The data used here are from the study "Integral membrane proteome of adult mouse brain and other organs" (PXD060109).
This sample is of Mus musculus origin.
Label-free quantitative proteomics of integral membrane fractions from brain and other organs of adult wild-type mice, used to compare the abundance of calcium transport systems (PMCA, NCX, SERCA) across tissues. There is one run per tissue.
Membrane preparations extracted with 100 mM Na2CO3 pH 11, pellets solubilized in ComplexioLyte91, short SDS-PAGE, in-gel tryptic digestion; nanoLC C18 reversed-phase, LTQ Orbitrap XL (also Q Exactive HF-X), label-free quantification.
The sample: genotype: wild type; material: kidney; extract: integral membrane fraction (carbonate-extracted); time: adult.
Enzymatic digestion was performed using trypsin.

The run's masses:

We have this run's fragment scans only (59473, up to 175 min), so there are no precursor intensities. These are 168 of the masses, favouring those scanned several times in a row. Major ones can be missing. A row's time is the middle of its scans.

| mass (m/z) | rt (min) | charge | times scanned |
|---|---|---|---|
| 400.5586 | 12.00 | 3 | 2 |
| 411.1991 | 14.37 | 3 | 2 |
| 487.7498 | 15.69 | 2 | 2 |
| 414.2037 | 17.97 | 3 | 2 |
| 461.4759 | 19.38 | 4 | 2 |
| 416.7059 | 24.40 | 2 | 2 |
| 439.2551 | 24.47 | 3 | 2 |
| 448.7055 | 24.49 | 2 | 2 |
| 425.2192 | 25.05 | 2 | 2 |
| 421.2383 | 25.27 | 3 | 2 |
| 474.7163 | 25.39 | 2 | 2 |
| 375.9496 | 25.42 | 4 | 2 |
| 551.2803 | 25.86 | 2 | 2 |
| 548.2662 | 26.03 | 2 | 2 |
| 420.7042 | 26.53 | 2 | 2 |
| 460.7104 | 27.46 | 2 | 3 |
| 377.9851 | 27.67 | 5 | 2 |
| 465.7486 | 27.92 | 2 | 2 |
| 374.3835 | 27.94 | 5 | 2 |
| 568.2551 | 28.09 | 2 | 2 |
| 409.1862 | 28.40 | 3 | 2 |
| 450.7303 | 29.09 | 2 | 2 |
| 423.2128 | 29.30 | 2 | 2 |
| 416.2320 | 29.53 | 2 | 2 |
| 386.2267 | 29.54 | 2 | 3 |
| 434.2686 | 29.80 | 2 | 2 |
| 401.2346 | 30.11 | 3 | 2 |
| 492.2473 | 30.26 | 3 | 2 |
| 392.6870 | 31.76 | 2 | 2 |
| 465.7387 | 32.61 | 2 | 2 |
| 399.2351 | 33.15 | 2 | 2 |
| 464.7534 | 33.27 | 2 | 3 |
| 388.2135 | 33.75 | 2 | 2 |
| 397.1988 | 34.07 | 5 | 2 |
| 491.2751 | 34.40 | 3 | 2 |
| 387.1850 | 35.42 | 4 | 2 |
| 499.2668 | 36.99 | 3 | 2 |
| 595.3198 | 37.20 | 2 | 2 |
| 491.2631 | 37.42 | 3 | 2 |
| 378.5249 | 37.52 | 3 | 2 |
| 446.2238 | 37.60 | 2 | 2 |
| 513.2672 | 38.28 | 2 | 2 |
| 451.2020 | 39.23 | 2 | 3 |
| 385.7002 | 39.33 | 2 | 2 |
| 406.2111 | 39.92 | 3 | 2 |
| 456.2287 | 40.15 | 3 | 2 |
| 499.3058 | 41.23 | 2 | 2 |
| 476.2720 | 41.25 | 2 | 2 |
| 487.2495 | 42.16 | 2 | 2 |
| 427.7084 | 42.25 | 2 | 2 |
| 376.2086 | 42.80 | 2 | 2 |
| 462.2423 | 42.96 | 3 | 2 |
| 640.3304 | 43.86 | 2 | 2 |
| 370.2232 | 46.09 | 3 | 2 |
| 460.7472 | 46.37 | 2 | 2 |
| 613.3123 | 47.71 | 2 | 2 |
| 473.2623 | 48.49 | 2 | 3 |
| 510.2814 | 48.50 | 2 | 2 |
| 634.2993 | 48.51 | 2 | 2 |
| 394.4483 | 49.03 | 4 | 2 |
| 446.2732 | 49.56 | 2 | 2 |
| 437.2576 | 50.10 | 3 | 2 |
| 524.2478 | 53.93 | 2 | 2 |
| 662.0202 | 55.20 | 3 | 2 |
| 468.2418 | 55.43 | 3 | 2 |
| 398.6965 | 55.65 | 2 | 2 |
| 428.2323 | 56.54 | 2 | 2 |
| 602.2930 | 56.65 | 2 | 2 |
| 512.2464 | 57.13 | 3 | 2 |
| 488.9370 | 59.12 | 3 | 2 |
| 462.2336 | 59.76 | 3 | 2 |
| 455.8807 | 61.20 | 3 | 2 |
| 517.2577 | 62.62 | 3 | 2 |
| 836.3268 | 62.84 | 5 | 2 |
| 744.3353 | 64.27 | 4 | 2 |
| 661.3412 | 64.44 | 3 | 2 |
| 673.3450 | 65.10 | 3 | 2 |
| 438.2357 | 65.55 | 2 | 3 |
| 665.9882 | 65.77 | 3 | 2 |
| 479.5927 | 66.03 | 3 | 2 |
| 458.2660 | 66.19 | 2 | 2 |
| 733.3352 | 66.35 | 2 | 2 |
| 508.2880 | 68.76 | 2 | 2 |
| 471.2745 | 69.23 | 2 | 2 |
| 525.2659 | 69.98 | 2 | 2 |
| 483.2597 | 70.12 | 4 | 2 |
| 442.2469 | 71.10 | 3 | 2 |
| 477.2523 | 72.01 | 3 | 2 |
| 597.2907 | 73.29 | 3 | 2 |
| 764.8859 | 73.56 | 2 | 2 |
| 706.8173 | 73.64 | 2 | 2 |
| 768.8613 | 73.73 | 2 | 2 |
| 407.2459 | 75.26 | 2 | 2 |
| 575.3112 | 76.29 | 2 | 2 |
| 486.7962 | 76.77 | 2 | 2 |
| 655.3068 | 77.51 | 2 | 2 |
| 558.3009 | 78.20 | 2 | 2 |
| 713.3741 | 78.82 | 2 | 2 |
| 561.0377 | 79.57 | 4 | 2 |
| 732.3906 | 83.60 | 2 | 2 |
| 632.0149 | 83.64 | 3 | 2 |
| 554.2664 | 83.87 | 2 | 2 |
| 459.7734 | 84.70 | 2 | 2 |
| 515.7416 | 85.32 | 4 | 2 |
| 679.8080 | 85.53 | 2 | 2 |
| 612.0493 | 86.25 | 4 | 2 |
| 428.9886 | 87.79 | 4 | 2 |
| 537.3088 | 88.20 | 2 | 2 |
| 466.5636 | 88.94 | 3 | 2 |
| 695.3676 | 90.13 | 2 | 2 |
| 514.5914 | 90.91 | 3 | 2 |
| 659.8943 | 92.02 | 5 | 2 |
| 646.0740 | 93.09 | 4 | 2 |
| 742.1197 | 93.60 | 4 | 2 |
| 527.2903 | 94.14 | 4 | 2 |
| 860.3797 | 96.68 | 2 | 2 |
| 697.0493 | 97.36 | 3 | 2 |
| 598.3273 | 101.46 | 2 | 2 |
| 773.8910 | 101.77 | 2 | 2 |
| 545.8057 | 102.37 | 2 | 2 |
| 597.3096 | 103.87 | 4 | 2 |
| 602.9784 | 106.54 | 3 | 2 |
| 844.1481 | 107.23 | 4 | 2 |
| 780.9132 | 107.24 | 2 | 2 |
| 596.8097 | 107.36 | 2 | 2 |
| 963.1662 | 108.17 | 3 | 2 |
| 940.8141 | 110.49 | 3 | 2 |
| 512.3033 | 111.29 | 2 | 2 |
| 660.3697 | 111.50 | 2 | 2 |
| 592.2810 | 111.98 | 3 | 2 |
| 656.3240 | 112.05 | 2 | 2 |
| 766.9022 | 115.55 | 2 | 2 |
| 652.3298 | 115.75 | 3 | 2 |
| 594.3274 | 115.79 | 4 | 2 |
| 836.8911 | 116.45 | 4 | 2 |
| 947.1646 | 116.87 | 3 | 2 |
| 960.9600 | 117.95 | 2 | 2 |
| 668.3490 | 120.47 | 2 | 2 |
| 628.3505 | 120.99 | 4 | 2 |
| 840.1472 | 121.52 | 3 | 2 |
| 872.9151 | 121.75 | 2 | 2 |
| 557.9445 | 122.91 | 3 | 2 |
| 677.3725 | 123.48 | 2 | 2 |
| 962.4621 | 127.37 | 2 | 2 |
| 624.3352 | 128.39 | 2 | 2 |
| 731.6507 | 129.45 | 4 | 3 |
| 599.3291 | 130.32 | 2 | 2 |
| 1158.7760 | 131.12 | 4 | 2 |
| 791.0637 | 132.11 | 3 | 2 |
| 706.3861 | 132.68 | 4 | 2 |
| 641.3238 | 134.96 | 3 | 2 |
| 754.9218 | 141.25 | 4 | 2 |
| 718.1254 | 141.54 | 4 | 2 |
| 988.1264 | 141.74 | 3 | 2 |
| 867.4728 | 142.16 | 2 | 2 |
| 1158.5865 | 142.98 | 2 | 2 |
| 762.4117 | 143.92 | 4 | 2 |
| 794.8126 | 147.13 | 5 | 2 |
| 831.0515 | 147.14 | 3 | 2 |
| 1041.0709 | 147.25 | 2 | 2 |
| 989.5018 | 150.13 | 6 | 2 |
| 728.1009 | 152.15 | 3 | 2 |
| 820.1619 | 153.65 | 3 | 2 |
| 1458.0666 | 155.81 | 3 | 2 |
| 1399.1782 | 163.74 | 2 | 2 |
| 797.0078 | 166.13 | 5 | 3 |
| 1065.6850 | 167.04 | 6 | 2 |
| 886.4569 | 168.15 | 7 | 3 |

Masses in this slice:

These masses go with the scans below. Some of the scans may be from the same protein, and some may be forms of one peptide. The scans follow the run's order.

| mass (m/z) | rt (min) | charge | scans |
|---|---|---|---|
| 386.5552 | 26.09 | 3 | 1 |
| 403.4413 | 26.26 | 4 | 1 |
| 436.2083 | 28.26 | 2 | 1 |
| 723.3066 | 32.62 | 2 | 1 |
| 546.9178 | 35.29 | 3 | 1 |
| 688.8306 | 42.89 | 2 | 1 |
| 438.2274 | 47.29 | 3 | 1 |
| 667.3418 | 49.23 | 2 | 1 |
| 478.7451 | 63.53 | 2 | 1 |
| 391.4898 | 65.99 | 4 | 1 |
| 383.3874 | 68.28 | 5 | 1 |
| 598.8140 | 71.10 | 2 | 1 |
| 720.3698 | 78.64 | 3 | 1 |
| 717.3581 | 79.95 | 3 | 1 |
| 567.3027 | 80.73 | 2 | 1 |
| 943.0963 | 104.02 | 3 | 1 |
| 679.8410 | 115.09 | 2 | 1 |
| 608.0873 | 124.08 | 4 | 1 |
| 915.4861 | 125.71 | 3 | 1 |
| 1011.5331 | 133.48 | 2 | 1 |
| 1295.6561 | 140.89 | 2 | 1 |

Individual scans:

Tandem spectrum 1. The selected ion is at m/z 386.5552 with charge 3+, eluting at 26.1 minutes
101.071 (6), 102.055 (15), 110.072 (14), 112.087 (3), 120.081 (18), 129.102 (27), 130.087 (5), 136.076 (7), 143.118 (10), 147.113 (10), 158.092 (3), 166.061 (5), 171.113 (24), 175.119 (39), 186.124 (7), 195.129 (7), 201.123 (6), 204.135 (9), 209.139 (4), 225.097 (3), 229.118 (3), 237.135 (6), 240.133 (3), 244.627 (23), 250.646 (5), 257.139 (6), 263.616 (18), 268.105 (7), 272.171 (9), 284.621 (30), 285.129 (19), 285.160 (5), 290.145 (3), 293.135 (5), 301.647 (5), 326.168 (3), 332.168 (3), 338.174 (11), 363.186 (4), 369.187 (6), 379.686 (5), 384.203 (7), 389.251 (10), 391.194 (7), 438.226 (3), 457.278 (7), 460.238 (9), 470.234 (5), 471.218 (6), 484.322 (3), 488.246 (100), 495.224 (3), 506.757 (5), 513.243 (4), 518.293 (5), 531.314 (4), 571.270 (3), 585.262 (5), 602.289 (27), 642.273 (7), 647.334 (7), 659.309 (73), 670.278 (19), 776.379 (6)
Matches:
* KTQVLQPSEK (prob. 0.90)
From: Mitochondrial inner membrane m-AAA protease component AFG3L1 (Afg3l1, Q920A7)
Assigned peaks:
101.071 immonium Q
102.055 immonium E
129.102 y1-H2O
130.087 y1-NH3
147.113 y1
363.186 y3
457.278 b4
460.238 y4
571.270 y5-NH3

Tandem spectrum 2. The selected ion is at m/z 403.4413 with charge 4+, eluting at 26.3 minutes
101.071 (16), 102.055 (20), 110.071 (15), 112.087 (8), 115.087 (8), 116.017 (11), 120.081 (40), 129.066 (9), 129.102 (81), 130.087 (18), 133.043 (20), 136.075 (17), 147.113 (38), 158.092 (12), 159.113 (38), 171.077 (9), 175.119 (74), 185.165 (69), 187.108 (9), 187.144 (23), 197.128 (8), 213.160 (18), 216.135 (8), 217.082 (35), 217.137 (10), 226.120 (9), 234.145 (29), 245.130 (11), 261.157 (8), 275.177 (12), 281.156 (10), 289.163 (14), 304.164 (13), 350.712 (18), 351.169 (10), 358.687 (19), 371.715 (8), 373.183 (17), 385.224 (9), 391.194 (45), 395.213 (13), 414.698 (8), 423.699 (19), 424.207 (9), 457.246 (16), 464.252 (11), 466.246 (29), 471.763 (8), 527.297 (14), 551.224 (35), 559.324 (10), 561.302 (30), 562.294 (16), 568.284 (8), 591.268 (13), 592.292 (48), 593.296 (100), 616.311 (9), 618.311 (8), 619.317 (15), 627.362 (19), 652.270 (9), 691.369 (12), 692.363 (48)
Matches:
* RTDKDTEITC[Carbamidomethyl]SER (prob. 0.99)
From: Epithelial cell adhesion molecule (Epcam, Q99JW5)
Assigned peaks:
102.055 immonium E
112.087 immonium R-NH3
133.043 immonium C(cam)
158.092 y1-NH3
175.119 y1
304.164 y2
373.183 b3
391.194 y3
414.698 b7-H2O^2
423.699 b7^2
551.224 y4
616.311 b5
652.270 y5

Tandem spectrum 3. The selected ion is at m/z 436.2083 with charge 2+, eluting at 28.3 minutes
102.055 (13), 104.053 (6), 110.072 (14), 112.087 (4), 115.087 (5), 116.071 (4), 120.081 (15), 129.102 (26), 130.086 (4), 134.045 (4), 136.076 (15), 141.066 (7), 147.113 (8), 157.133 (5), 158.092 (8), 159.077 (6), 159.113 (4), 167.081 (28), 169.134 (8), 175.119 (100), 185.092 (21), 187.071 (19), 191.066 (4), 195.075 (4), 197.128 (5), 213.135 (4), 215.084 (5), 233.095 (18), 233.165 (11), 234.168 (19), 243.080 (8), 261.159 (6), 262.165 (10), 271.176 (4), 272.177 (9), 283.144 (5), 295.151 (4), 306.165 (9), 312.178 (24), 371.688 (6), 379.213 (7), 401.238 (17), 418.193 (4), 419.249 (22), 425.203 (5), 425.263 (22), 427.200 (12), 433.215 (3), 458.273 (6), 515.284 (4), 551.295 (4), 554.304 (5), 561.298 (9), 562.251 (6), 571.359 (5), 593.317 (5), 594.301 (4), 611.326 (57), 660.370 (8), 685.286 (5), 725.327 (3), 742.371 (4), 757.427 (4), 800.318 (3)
Matches:
* EMGEIHR (prob. 0.99)
From: Epithelial cell adhesion molecule (Epcam, Q99JW5)
Assigned peaks:
102.055 a1
104.053 immonium M
110.072 immonium H
112.087 immonium R-NH3
158.092 y1-NH3
159.077 internal GE-CO
175.119 y1
187.071 internal GE
233.095 a2
243.080 b2-H2O
295.151 y2-NH3
306.165 y5^2
312.178 y2
371.688 y6^2
425.263 y3
427.200 precursor-H2O^2
554.304 y4
593.317 y5-H2O
594.301 y5-NH3
611.326 y5
742.371 y6

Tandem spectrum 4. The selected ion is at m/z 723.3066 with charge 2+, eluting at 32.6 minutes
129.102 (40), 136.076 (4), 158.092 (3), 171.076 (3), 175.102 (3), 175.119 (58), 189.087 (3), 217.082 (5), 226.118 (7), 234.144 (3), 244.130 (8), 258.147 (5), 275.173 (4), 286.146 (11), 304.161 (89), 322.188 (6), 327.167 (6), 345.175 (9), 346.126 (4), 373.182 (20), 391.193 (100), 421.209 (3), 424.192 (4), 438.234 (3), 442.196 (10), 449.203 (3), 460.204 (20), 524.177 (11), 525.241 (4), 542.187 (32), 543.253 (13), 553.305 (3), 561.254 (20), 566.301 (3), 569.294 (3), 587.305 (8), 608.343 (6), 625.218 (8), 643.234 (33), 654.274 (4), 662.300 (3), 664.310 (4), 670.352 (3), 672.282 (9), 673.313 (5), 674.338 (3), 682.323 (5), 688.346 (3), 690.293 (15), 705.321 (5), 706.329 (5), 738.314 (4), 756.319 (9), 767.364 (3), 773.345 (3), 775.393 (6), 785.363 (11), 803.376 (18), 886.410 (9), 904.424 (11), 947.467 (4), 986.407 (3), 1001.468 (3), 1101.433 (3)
Against scan 2, the neutral mass is about 165.14 Da lighter. The peaks in common include that scan's y1, y2 and y3.
Matches:
* TDKDTEITC[Trioxidation]SER (prob. 0.90)
From: Epithelial cell adhesion molecule (Epcam, Q99JW5)
Assigned peaks:
158.092 y1-NH3
175.119 y1
189.087 a2
217.082 b2
244.130 internal DK
304.161 y2
327.167 b3-H2O
345.175 b3
346.126 internal DTE
373.182 y3-H2O
391.193 y3
442.196 b4-H2O
460.204 b4
524.177 y4-H2O
542.187 y4
561.254 b5
625.218 y5-H2O
643.234 y5
662.300 a6
672.282 b6-H2O
690.293 b6
738.314 y6-H2O
756.319 y6
785.363 b7-H2O
803.376 b7
886.410 b8-H2O
904.424 b8
986.407 y8
1101.433 y9

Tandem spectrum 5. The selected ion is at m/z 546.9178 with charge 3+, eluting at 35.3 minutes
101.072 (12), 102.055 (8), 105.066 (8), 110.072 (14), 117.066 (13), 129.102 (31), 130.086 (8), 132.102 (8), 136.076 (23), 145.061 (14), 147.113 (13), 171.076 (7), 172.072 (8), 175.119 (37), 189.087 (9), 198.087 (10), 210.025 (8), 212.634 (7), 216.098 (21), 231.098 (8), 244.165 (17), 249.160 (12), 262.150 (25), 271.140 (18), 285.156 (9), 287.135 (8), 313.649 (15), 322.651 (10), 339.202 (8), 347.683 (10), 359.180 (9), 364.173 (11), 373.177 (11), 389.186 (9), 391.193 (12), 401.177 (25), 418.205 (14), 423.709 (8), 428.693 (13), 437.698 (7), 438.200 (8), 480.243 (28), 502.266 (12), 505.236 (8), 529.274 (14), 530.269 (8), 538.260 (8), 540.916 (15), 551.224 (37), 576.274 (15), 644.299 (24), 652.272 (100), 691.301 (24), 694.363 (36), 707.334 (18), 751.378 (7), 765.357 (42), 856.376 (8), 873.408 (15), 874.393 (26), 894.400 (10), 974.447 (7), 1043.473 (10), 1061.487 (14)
Against scan 2, the neutral mass is about 28.00 Da heavier. Shared peaks include scan 2's y1, y3, y4 and y5. Moved by the same mass, divided by the ion's charge: that scan's b3 to 401.177, b5 to 644.299, b7^2 to 437.698.
Matches:
* [Formyl]-RTDKDTEITC[Carbamidomethyl]SER (prob. 0.85)
From: Epithelial cell adhesion molecule (Epcam, Q99JW5)
Assigned peaks:
102.055 immonium E
175.119 y1
231.098 internal TE
287.135 y2-NH3
313.649 b5-H2O^2
322.651 b5^2
364.173 b6-H2O^2
373.177 b6^2
391.193 y3
401.177 b3
428.693 b7-H2O^2
437.698 b7^2
438.200 b7^2 iso1
529.274 b4
540.916 precursor-H2O^3
551.224 y4
644.299 b5
652.272 y5
765.357 y6
856.376 b7-H2O
874.393 b7
894.400 y7

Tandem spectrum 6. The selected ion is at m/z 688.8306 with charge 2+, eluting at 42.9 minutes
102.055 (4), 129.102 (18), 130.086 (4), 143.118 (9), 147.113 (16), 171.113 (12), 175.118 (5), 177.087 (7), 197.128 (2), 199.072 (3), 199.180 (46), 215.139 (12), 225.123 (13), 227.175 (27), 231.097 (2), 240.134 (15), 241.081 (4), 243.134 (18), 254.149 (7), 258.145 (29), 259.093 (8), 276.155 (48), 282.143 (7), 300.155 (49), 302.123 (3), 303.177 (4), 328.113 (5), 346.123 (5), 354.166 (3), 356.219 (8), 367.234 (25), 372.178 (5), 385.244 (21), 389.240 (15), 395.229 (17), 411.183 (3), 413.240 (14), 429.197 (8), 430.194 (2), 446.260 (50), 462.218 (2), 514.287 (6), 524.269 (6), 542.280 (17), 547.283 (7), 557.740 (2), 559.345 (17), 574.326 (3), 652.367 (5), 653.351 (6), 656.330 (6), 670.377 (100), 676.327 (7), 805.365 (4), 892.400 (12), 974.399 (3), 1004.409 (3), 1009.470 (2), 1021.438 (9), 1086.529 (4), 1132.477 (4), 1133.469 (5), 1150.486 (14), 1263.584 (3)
Matches:
* LLEESEEKGANSA (prob. 0.99)
From: MCG1034862 (Pigbos1, A0A5F8MPY0)
Assigned peaks:
102.055 immonium E
177.087 y2
199.180 a2
227.175 b2
356.219 b3
547.283 y6
676.327 y7
805.365 y8
892.400 y9
1004.409 y10-NH3
1021.438 y10
1086.529 b10
1132.477 y11-H2O
1133.469 y11-NH3
1150.486 y11
1263.584 y12

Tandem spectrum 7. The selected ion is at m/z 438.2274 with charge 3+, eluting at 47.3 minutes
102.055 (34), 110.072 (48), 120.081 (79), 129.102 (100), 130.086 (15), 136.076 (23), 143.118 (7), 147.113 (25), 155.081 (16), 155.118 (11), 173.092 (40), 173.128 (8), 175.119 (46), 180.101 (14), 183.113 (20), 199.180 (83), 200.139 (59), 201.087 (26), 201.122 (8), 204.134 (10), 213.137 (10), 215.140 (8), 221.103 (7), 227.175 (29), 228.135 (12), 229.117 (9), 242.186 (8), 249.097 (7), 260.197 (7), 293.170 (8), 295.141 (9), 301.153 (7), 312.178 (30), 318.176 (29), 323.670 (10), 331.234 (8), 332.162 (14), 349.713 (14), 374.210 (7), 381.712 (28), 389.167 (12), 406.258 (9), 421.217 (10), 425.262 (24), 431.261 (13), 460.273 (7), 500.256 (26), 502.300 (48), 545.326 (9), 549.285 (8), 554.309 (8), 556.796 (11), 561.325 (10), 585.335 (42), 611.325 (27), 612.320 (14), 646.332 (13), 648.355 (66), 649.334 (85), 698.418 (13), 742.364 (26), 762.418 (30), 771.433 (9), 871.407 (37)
Relative to scan 3, the neutral mass is about 441.26 Da heavier. The peaks in common include that scan's y1, y2, y3, y4, y5 and y6.
Matches:
* AEIKEMGEIHR (prob. 0.99)
From: Epithelial cell adhesion molecule (Epcam, Q99JW5)
Assigned peaks:
102.055 immonium E
110.072 immonium H
173.092 a2
175.119 y1
201.087 b2
213.137 y3^2
312.178 y2
425.262 y3
500.256 y8^2
554.309 y4
556.796 y9^2
611.325 y5
612.320 y10-H2O^2
742.364 y6
871.407 y7
Probable co-eluting peptide: ILM[Oxidation]AINGK/2 at m/z 438.25, with y1 147.113, y2 204.134, b2 227.175, y3 318.176, b3 374.210, y4 431.261, y5 502.300, y6 649.334, y7 762.418

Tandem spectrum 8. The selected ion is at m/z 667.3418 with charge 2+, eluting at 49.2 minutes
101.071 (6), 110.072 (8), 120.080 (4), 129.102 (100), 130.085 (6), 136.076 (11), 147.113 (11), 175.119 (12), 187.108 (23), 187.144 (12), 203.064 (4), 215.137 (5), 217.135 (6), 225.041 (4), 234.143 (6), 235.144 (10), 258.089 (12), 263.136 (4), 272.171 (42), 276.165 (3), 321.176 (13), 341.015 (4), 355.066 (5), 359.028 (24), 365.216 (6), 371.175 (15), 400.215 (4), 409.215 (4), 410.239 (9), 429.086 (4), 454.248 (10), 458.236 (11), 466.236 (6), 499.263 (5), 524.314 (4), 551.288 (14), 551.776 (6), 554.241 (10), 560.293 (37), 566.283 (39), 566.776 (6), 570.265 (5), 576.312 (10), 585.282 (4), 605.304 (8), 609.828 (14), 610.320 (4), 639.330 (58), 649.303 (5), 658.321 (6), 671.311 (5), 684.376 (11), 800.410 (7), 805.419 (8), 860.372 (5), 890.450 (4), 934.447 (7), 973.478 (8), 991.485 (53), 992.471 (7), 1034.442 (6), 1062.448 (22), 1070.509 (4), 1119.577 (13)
Matches:
* DVKGESLFHSSK (prob. 0.99)
From: Epithelial cell adhesion molecule (Epcam, Q99JW5)
Assigned peaks:
110.072 immonium H
120.080 immonium F
129.102 y1-H2O
130.085 y1-NH3
147.113 y1
187.108 a2
234.143 y2
321.176 y3
400.215 b4
458.236 y4
551.288 y10-H2O^2
551.776 y10-NH3^2
560.293 y10^2
585.282 b11-H2O^2
605.304 y5
609.828 y11^2
805.419 y7
973.478 y9-H2O
991.485 y9
1119.577 y10

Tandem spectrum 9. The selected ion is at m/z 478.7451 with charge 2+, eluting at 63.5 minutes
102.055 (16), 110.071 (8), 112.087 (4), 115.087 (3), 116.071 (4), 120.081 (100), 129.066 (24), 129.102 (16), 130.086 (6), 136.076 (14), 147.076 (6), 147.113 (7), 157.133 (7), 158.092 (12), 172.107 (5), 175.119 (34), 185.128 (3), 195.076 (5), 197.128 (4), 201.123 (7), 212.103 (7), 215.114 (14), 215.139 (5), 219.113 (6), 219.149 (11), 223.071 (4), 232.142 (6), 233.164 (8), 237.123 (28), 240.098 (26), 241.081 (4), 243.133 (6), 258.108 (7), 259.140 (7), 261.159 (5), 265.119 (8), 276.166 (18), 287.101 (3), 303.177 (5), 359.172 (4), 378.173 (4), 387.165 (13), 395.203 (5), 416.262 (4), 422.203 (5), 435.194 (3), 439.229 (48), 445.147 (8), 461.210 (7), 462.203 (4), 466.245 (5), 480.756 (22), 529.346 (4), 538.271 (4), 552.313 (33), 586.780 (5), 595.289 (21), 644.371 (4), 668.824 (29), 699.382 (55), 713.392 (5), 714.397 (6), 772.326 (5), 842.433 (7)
Matches:
* EQFLYTR (prob. 0.99)
From: Mitochondrial inner membrane m-AAA protease component AFG3L1 (Afg3l1, Q920A7)
Assigned peaks:
102.055 a1
112.087 immonium R-NH3
120.081 immonium F
136.076 immonium Y
158.092 y1-NH3
175.119 y1
233.164 internal FL-CO
237.123 internal YT-CO
240.098 b2-H2O
241.081 b2-NH3
258.108 b2
259.140 y2-NH3
261.159 internal FL
265.119 internal YT
276.166 y2
387.165 b3-H2O
422.203 y3-NH3
439.229 y3
552.313 y4
699.382 y5

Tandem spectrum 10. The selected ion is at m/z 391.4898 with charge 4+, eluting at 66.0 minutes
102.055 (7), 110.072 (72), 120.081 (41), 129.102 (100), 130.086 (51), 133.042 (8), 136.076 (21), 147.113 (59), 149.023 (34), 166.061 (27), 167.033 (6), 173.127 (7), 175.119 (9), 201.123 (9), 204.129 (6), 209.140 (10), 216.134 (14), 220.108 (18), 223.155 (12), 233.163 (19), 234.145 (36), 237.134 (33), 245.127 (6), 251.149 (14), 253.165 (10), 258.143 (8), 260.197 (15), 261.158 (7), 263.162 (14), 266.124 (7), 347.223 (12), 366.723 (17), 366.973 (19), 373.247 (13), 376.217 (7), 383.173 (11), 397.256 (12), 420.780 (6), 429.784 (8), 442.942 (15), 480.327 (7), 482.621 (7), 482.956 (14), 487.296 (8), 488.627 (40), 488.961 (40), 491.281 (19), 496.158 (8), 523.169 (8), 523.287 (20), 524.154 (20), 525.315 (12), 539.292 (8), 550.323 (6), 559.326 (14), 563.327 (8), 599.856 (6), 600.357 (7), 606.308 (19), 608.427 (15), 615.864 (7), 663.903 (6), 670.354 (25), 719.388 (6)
Matches:
* VHLRPLKLDGSLSK (prob. 0.99)
From: Mitochondrial inner membrane m-AAA protease component AFG3L1 (Afg3l1, Q920A7)
Assigned peaks:
110.072 immonium H
129.102 y1-H2O
130.086 y1-NH3
147.113 y1
209.140 a2
216.134 y2-H2O
234.145 y2
237.134 b2
258.143 internal GSL
366.723 y13^4
366.973 y13^4 iso1
442.942 y12^3
480.327 internal LRPL
488.627 y13^3
488.961 y13^3 iso1
491.281 y5
599.856 b11-H2O^2
600.357 b11-H2O^2 iso1
606.308 y6
663.903 y12^2
719.388 y7

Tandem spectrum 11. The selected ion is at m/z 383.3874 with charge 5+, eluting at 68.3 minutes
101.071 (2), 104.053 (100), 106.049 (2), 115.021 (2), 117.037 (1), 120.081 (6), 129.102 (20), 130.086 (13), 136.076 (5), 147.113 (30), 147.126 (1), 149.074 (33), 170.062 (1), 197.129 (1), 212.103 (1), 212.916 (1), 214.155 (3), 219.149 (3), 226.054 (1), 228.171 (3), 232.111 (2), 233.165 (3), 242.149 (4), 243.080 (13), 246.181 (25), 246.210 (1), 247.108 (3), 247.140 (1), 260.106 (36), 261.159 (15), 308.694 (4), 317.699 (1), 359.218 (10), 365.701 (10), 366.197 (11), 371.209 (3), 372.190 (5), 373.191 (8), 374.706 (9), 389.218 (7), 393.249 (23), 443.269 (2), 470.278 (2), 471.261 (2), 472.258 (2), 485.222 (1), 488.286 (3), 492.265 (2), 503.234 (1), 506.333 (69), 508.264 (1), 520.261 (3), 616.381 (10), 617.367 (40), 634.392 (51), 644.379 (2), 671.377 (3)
Matches: unidentified

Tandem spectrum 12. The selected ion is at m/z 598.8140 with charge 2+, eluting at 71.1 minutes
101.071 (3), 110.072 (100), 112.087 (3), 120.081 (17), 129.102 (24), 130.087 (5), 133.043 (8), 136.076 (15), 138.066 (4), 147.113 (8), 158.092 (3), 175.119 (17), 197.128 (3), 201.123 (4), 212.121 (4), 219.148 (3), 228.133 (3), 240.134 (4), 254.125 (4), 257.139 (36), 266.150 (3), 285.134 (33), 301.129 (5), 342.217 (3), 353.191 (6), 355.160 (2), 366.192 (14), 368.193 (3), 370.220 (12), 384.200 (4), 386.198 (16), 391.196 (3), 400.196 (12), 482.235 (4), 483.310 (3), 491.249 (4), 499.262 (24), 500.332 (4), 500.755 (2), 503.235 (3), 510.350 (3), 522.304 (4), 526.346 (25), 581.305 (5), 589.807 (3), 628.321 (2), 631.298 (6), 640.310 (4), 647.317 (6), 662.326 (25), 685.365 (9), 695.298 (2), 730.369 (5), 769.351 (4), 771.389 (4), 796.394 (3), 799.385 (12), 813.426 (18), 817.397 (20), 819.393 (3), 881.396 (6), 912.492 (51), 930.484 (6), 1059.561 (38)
Matches:
* HFVQYYLAR (prob. 0.99)
From: Mitochondrial inner membrane m-AAA protease component AFG3L1 (Afg3l1, Q920A7)
Assigned peaks:
101.071 immonium Q
110.072 immonium H
112.087 immonium R-NH3
120.081 immonium F
136.076 immonium Y
158.092 y1-NH3
175.119 y1
228.133 internal VQ
257.139 a2
285.134 b2
366.192 b3-H2O
384.200 b3
391.196 internal VQY
522.304 y4
589.807 precursor-H2O^2
685.365 y5
796.394 y6-NH3
813.426 y6
912.492 y7
1059.561 y8
Probable co-eluting peptide: NRLDYHISVQNMM[Oxidation]R/3 at m/z 598.29, with b4 499.262, b5 662.326, y5 695.298, b6 799.385, y7 881.396

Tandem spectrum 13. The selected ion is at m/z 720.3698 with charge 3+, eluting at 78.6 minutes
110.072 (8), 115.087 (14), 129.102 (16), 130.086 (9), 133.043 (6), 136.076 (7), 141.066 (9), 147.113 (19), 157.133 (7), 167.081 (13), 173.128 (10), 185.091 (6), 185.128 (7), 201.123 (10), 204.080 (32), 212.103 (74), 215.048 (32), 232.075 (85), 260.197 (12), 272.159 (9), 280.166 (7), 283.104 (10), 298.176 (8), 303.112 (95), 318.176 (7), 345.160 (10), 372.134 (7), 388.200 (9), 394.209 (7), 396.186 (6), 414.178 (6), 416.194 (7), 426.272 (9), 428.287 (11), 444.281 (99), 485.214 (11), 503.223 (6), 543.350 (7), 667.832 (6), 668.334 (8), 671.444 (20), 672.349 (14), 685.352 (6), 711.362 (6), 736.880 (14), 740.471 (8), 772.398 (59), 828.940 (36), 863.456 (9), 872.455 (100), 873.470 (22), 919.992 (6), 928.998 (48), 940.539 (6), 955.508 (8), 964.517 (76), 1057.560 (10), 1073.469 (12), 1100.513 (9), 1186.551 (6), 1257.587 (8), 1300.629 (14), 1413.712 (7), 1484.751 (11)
Matches:
* AC[Carbamidomethyl]ALSIAESC[Carbamidomethyl]RPGDKVPSIK (prob. 0.99)
From: Succinate dehydrogenase [ubiquinone] flavoprotein subunit, mitochondrial (Sdha, Q8K2B3)
Assigned peaks:
129.102 y1-H2O
130.086 y1-NH3
133.043 immonium C(cam)
147.113 y1
157.133 internal AL-CO
167.081 internal PS-H2O
173.128 internal LS-CO
185.091 internal PS
185.128 internal AL
201.123 internal LS
204.080 a2
232.075 b2
260.197 y2
272.159 internal ALS
280.166 internal PSI-H2O
298.176 internal PSI
303.112 b3
345.160 internal C[Carbamidomethyl]AL
388.200 a4
416.194 b4
426.272 y4-H2O
444.281 y4
485.214 b5-H2O
503.223 b5
543.350 y5
671.444 y6
736.880 y13^2
772.398 y14^2
828.940 y15^2
863.456 y16-H2O^2
872.455 y16^2
919.992 y17-H2O^2
928.998 y17^2
940.539 y9
955.508 y18-H2O^2
964.517 y18^2

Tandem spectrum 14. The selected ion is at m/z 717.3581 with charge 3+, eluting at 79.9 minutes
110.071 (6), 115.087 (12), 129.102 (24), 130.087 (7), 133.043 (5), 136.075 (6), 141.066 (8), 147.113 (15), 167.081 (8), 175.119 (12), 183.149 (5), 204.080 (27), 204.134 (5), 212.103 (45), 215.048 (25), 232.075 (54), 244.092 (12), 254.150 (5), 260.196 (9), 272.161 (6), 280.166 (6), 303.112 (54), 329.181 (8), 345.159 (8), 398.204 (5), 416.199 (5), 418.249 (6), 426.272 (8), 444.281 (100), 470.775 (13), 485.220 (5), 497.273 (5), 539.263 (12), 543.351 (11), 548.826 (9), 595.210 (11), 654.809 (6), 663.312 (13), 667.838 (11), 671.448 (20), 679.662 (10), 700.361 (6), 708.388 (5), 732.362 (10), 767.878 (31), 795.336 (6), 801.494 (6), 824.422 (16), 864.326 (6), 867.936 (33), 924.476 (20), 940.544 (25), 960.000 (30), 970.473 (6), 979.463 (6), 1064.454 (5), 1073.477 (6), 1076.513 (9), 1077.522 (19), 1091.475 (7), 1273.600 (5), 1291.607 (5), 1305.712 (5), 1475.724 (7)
Relative to scan 13, this peptide measures about 9.04 Da lighter. Recurring here: that scan's b3, b4, y1, y2, y4, y5, y6 and y9. Moved by the same mass, divided by the ion's charge: scan 13's y13^2 to 732.362, y14^2 to 767.878, y15^2 to 824.422, y16^2 to 867.936, y17^2 to 924.476.
Matches:
* AC[Carbamidomethyl]ALSIAESC[Trioxidation]RPGDKVPSIK (prob. 0.85)
From: Succinate dehydrogenase [ubiquinone] flavoprotein subunit, mitochondrial (Sdha, Q8K2B3)
Assigned peaks:
129.102 y1-H2O
130.087 y1-NH3
133.043 immonium C(cam)
147.113 y1
204.080 a2
232.075 b2
254.150 internal ALS-H2O
260.196 y2
272.161 internal ALS
303.112 b3
345.159 internal C[Carbamidomethyl]AL
398.204 internal PGDK
416.199 b4
426.272 y4-H2O
444.281 y4
470.775 y9^2
485.220 b5-H2O
497.273 internal PGDKV
543.351 y5
548.826 y10^2
667.838 y12^2
671.448 y6
732.362 y13^2
767.878 y14^2
824.422 y15^2
867.936 y16^2
924.476 y17^2
940.544 y9
960.000 y18^2

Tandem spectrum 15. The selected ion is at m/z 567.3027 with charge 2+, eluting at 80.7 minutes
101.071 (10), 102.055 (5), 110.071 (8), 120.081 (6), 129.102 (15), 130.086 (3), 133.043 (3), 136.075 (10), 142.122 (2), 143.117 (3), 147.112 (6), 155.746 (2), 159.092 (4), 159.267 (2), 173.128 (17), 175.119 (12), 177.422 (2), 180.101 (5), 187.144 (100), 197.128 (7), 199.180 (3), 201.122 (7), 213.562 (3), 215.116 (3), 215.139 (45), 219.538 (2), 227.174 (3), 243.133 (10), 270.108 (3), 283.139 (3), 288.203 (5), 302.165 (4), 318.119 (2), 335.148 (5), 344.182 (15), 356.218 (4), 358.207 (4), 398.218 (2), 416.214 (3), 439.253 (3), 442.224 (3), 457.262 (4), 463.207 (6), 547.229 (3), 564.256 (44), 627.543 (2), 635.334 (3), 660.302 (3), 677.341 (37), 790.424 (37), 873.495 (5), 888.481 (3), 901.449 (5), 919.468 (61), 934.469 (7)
Matches:
* TLELLTQC[Carbamidomethyl]R (prob. 0.99)
From: Mitochondrial inner membrane m-AAA protease component AFG3L1 (Afg3l1, Q920A7)
Assigned peaks:
101.071 immonium Q
102.055 immonium E
133.043 immonium C(cam)
175.119 y1
187.144 a2
197.128 b2-H2O
199.180 internal LL-CO
215.139 b2
227.174 internal LL
243.133 internal LE
318.119 y2-NH3
335.148 y2
344.182 b3
356.218 internal LEL
439.253 b4-H2O
457.262 b4
463.207 y3
547.229 y4-NH3
564.256 y4
677.341 y5
790.424 y6
901.449 y7-H2O
919.468 y7

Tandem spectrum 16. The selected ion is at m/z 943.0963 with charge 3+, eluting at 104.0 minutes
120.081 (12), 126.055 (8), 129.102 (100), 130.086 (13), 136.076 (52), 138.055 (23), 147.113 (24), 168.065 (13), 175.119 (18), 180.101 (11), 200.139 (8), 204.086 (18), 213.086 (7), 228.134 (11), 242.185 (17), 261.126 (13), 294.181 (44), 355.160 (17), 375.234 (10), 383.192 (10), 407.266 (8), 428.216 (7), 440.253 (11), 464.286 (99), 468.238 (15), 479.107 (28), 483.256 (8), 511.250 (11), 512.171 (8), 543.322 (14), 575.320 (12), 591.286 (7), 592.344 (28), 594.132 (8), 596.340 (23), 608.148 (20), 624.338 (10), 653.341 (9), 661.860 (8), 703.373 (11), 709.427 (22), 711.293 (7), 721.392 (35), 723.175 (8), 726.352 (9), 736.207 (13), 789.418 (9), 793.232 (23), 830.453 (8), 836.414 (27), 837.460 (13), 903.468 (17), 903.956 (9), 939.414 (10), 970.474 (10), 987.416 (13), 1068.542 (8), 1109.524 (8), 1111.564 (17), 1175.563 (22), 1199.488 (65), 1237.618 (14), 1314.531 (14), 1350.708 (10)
Matches:
* IKPEGAIQNNDGLYDPDC[Trioxidation]DEQGLFK (prob. 0.85)
From: Epithelial cell adhesion molecule (Epcam, Q99JW5)
Assigned peaks:
120.081 immonium F
129.102 y1-H2O
130.086 y1-NH3
136.076 immonium Y
147.113 y1
213.086 internal DP
242.185 b2
294.181 y2
355.160 internal PEGA
407.266 y3
428.216 internal EQGL
464.286 y4
479.107 internal DPDC[Trioxidation]
575.320 y5-NH3
592.344 y5
596.340 b6
608.148 internal PDC[Trioxidation]DE
703.373 y6-H2O
709.427 b7
721.392 y6
736.207 internal PDC[Trioxidation]DEQ
836.414 y7
987.416 y8
1199.488 y10
1237.618 b12
1314.531 y11
1350.708 b13

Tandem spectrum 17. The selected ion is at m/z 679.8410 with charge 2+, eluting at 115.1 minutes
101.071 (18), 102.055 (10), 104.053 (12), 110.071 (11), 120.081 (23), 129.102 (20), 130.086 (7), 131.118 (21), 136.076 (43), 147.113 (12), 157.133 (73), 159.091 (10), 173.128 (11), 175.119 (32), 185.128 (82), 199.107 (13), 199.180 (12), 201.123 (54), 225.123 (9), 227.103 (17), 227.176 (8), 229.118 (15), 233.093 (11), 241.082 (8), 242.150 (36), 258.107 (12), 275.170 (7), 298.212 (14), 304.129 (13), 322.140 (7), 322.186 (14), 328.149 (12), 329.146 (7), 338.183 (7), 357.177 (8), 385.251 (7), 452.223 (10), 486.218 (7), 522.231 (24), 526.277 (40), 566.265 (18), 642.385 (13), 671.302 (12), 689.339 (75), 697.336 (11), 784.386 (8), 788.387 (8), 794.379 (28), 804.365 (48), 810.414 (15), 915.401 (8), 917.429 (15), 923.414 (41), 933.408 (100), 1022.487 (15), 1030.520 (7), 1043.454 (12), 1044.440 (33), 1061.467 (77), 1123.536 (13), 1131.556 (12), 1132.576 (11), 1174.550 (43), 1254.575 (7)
Matches:
* ALLQEDYGFFR (prob. 0.99)
From: Solute carrier family 12 member 9 (Slc12a9, Q99MR3)
Assigned peaks:
101.071 immonium Q
102.055 immonium E
120.081 immonium F
136.076 immonium Y
157.133 a2
175.119 y1
185.128 b2
199.180 internal LL-CO
227.176 internal LL
242.150 internal LQ
258.107 internal QE
298.212 b3
322.186 y2
452.223 y3-NH3
522.231 y8-H2O^2
526.277 y4
689.339 y5
804.365 y6
915.401 y7-H2O
933.408 y7
1043.454 y8-H2O
1044.440 y8-NH3
1061.467 y8
1174.550 y9
Probable co-eluting peptide: DIQEAGGIMTVEDLNNYR/3 at m/z 679.99, with b2 229.118, y2 338.183, b3 357.177, b4 486.218, y4 566.265, b7 671.302, b8 784.386, y6 794.379, y7 923.414, y8 1022.487, y9 1123.536, y10 1254.575

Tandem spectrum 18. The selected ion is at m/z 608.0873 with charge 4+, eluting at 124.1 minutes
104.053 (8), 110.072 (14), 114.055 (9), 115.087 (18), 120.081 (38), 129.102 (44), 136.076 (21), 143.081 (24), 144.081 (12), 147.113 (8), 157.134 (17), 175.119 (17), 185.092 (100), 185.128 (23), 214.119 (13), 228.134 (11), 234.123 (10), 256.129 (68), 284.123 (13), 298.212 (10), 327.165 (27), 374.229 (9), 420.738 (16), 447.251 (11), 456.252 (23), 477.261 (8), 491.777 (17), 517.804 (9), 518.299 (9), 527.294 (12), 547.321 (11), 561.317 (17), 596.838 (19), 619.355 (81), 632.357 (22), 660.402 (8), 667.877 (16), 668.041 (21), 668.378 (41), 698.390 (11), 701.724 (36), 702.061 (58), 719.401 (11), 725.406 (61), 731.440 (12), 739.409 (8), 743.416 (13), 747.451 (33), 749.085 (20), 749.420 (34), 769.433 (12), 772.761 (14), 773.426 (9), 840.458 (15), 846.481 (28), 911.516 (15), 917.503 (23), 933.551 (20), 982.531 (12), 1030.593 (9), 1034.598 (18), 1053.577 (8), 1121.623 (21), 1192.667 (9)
Matches:
* [Acetyl]-AAAATGLRQAAAAAASTSVKPIFSR (prob. 0.99)
From: NADH dehydrogenase [ubiquinone] 1 alpha subcomplex subunit 6 (Ndufa6, Q9CQZ5)
Assigned peaks:
114.055 b1
115.087 internal AA-CO
120.081 immonium F
143.081 internal AA
175.119 y1
185.092 b2
214.119 internal AAA
228.134 a3
256.129 b3
327.165 b4
374.229 y6^2
477.261 b10^2
517.804 y9^2
561.317 y10^2
596.838 y11^2
619.355 y5
632.357 y12^2
667.877 y13^2
668.041 y20^3
668.378 y20^3 iso1
701.724 y21^3
702.061 y21^3 iso1
725.406 y22^3
747.451 y6
749.085 y23^3
749.420 y23^3 iso1
772.761 y24^3
933.551 y8
1034.598 y9
1121.623 y10
1192.667 y11

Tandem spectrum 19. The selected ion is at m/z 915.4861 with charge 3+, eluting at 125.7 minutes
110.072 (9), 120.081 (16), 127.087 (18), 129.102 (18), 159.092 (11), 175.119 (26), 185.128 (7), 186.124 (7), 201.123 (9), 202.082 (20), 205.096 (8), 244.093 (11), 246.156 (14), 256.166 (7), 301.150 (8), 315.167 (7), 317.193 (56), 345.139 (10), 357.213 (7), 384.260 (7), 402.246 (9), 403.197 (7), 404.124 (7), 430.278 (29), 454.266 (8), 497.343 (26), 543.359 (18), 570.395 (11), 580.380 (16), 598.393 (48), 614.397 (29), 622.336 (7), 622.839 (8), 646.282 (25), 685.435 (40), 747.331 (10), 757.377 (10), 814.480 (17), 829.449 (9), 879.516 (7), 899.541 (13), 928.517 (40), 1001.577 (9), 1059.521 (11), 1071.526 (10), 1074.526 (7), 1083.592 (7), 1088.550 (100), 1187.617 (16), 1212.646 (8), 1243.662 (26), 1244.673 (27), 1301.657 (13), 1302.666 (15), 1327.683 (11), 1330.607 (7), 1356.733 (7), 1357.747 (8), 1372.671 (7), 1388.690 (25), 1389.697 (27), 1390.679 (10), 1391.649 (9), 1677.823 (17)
Matches:
* KLAALTPGFTGADISNVC[Carbamidomethyl]NEAALIAAR (prob. 0.99)
From: Mitochondrial inner membrane m-AAA protease component AFG3L1 (Afg3l1, Q920A7)
Assigned peaks:
120.081 immonium F
175.119 y1
185.128 internal LA
201.123 internal IS
202.082 internal SN
205.096 internal GF
244.093 internal NE
246.156 y2
256.166 internal LAA
301.150 internal SNV
315.167 internal ISN
317.193 y3
345.139 internal TGAD
357.213 internal AALT
384.260 b4
403.197 internal TPGF
404.124 internal C[Carbamidomethyl]NE
430.278 y4
497.343 b5
543.359 y5
570.395 a6
580.380 b6-H2O
598.393 b6
614.397 y6
622.336 b13^2
622.839 b13^2 iso1
685.435 y7
814.480 y8
899.541 b9
928.517 y9
1071.526 y10-NH3
1088.550 y10
1187.617 y11
1243.662 b13
1244.673 b13 iso1
1301.657 y12
1302.666 y12 iso1
1388.690 y13
1389.697 y13 iso1

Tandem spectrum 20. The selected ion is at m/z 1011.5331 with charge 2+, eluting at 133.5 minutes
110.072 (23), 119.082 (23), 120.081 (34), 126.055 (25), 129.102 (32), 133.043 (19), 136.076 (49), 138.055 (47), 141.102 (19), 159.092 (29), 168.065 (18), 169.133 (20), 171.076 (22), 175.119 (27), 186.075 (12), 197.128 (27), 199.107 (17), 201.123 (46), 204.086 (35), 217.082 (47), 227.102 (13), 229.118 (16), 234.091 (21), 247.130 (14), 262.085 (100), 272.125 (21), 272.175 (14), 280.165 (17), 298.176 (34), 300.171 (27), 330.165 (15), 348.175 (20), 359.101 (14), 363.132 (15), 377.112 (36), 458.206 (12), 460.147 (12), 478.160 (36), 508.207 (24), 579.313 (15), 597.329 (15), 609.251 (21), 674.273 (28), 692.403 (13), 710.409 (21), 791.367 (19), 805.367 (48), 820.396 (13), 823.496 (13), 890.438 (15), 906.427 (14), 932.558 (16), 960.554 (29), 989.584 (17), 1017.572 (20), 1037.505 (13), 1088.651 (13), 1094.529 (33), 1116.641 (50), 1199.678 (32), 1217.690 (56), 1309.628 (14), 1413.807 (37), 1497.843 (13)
Matches:
* DLGPTLLIHGVTPVTC[Carbamidomethyl]TDL (prob. 0.99)
From: Solute carrier family 12 member 9 (Slc12a9, Q99MR3)
Assigned peaks:
110.072 immonium H
133.043 immonium C(cam)
201.123 a2
229.118 b2
247.130 y2
280.165 internal VTP-H2O
298.176 internal VTP
330.165 y3-H2O
348.175 y3
359.101 internal C[Carbamidomethyl]TD-H2O
363.132 internal TC[Carbamidomethyl]T
377.112 internal C[Carbamidomethyl]TD
458.206 internal PVTC[Carbamidomethyl]
478.160 internal TC[Carbamidomethyl]TD
508.207 y4
579.313 b6-H2O
597.329 b6
609.251 y5
692.403 b7-H2O
710.409 b7
805.367 y7
823.496 b8
906.427 y8
932.558 a9
960.554 b9
989.584 a10
1017.572 b10
1088.651 a11
1116.641 b11
1199.678 b12-H2O
1217.690 b12
1413.807 b14
Probable co-eluting peptide: LWYTVDKAPDAWDYSQGFVNEEMIR/3 at m/z 1011.81, with y1 175.119, b2 300.171, y6 791.367, y7 890.438, y8 1037.505, y9 1094.529, y11 1309.628

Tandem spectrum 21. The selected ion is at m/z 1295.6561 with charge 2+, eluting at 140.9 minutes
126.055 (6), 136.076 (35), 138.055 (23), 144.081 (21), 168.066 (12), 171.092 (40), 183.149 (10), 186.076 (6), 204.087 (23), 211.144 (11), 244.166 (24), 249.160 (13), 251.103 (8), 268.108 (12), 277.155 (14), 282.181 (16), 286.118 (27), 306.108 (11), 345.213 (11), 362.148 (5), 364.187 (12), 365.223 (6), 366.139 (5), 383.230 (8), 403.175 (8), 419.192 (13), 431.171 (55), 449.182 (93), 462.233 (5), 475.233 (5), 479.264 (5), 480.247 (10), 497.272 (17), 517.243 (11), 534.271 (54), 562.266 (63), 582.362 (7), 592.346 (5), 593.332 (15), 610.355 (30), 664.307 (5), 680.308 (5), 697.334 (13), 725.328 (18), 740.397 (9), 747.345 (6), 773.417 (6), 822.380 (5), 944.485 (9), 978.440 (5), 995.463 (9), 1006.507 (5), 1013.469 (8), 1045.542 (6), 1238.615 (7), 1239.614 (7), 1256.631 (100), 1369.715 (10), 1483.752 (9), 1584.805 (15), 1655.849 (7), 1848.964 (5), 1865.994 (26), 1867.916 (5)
Matches:
* GFQM[Oxidation]LGPFTIMIQKMIFGDLMR (prob. 0.30)
* TLFVPTNTM[Oxidation]ANLISVMGHC[Carbamidomethyl]RRR (prob. 0.25)
From: Transient receptor potential cation channel subfamily V member 6 (Trpv6, Q91WD2), if the peptide is right
Assigned peaks (first sequence):
517.243 y4-NH3
534.271 y4
747.345 b7
978.440 b9-NH3
995.463 b9
1238.615 y10
1239.614 b11

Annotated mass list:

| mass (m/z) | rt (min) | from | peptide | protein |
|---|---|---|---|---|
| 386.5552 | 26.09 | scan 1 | KTQVLQPSEK | Afg3l1 |
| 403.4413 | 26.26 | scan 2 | RTDKDTEITC[Carbamidomethyl]SER | Epcam |
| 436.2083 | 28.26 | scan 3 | EMGEIHR | Epcam |
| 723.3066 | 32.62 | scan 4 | TDKDTEITC[Trioxidation]SER | Epcam |
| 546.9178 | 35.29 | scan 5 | [Formyl]-RTDKDTEITC[Carbamidomethyl]SER | Epcam |
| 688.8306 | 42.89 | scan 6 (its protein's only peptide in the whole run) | LLEESEEKGANSA | Pigbos1 (rests on one peptide) |
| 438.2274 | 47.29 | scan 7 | AEIKEMGEIHR | Epcam |
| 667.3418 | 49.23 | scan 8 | DVKGESLFHSSK | Epcam |
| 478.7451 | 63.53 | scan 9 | EQFLYTR | Afg3l1 |
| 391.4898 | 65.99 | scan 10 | VHLRPLKLDGSLSK | Afg3l1 |
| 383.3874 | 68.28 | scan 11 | no label | - |
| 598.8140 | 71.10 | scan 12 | HFVQYYLAR | Afg3l1 |
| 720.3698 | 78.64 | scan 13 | AC[Carbamidomethyl]ALSIAESC[Carbamidomethyl]RPGDKVPSIK | Sdha |
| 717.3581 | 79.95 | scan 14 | AC[Carbamidomethyl]ALSIAESC[Trioxidation]RPGDKVPSIK | Sdha |
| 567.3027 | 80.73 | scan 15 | TLELLTQC[Carbamidomethyl]R | Afg3l1 |
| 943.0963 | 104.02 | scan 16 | IKPEGAIQNNDGLYDPDC[Trioxidation]DEQGLFK | Epcam |
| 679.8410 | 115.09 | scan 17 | ALLQEDYGFFR | Slc12a9 |
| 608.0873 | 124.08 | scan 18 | [Acetyl]-AAAATGLRQAAAAAASTSVKPIFSR | Ndufa6 |
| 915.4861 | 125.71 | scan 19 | KLAALTPGFTGADISNVC[Carbamidomethyl]NEAALIAAR | Afg3l1 |
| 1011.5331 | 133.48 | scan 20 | DLGPTLLIHGVTPVTC[Carbamidomethyl]TDL | Slc12a9 |
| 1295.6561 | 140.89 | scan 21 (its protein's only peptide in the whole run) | GFQM[Oxidation]LGPFTIMIQKMIFGDLMR (only a guess) | Trpv6, if the peptide is right (rests on one peptide) |

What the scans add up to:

- Scans 1, 9, 10, 12, 15 and 19: 6 peptides of Mitochondrial inner membrane m-AAA protease component AFG3L1 (Afg3l1, Q920A7). These scans cover residues 169-177, 481-494, 500-526, 551-560, 604-610 and 704-712 of its 789 residues.
- Scans 2, 3, 4, 5, 7, 8 and 16: 6 peptides of Epithelial cell adhesion molecule (Epcam, Q99JW5). These scans cover residues 82-106, 126-138, 219-230 and 301-311 of its 315 residues.
- Scans 17 and 20: 2 peptides of Solute carrier family 12 member 9 (Slc12a9, Q99MR3). These scans cover residues 327-337 and 896-914 of its 914 residues.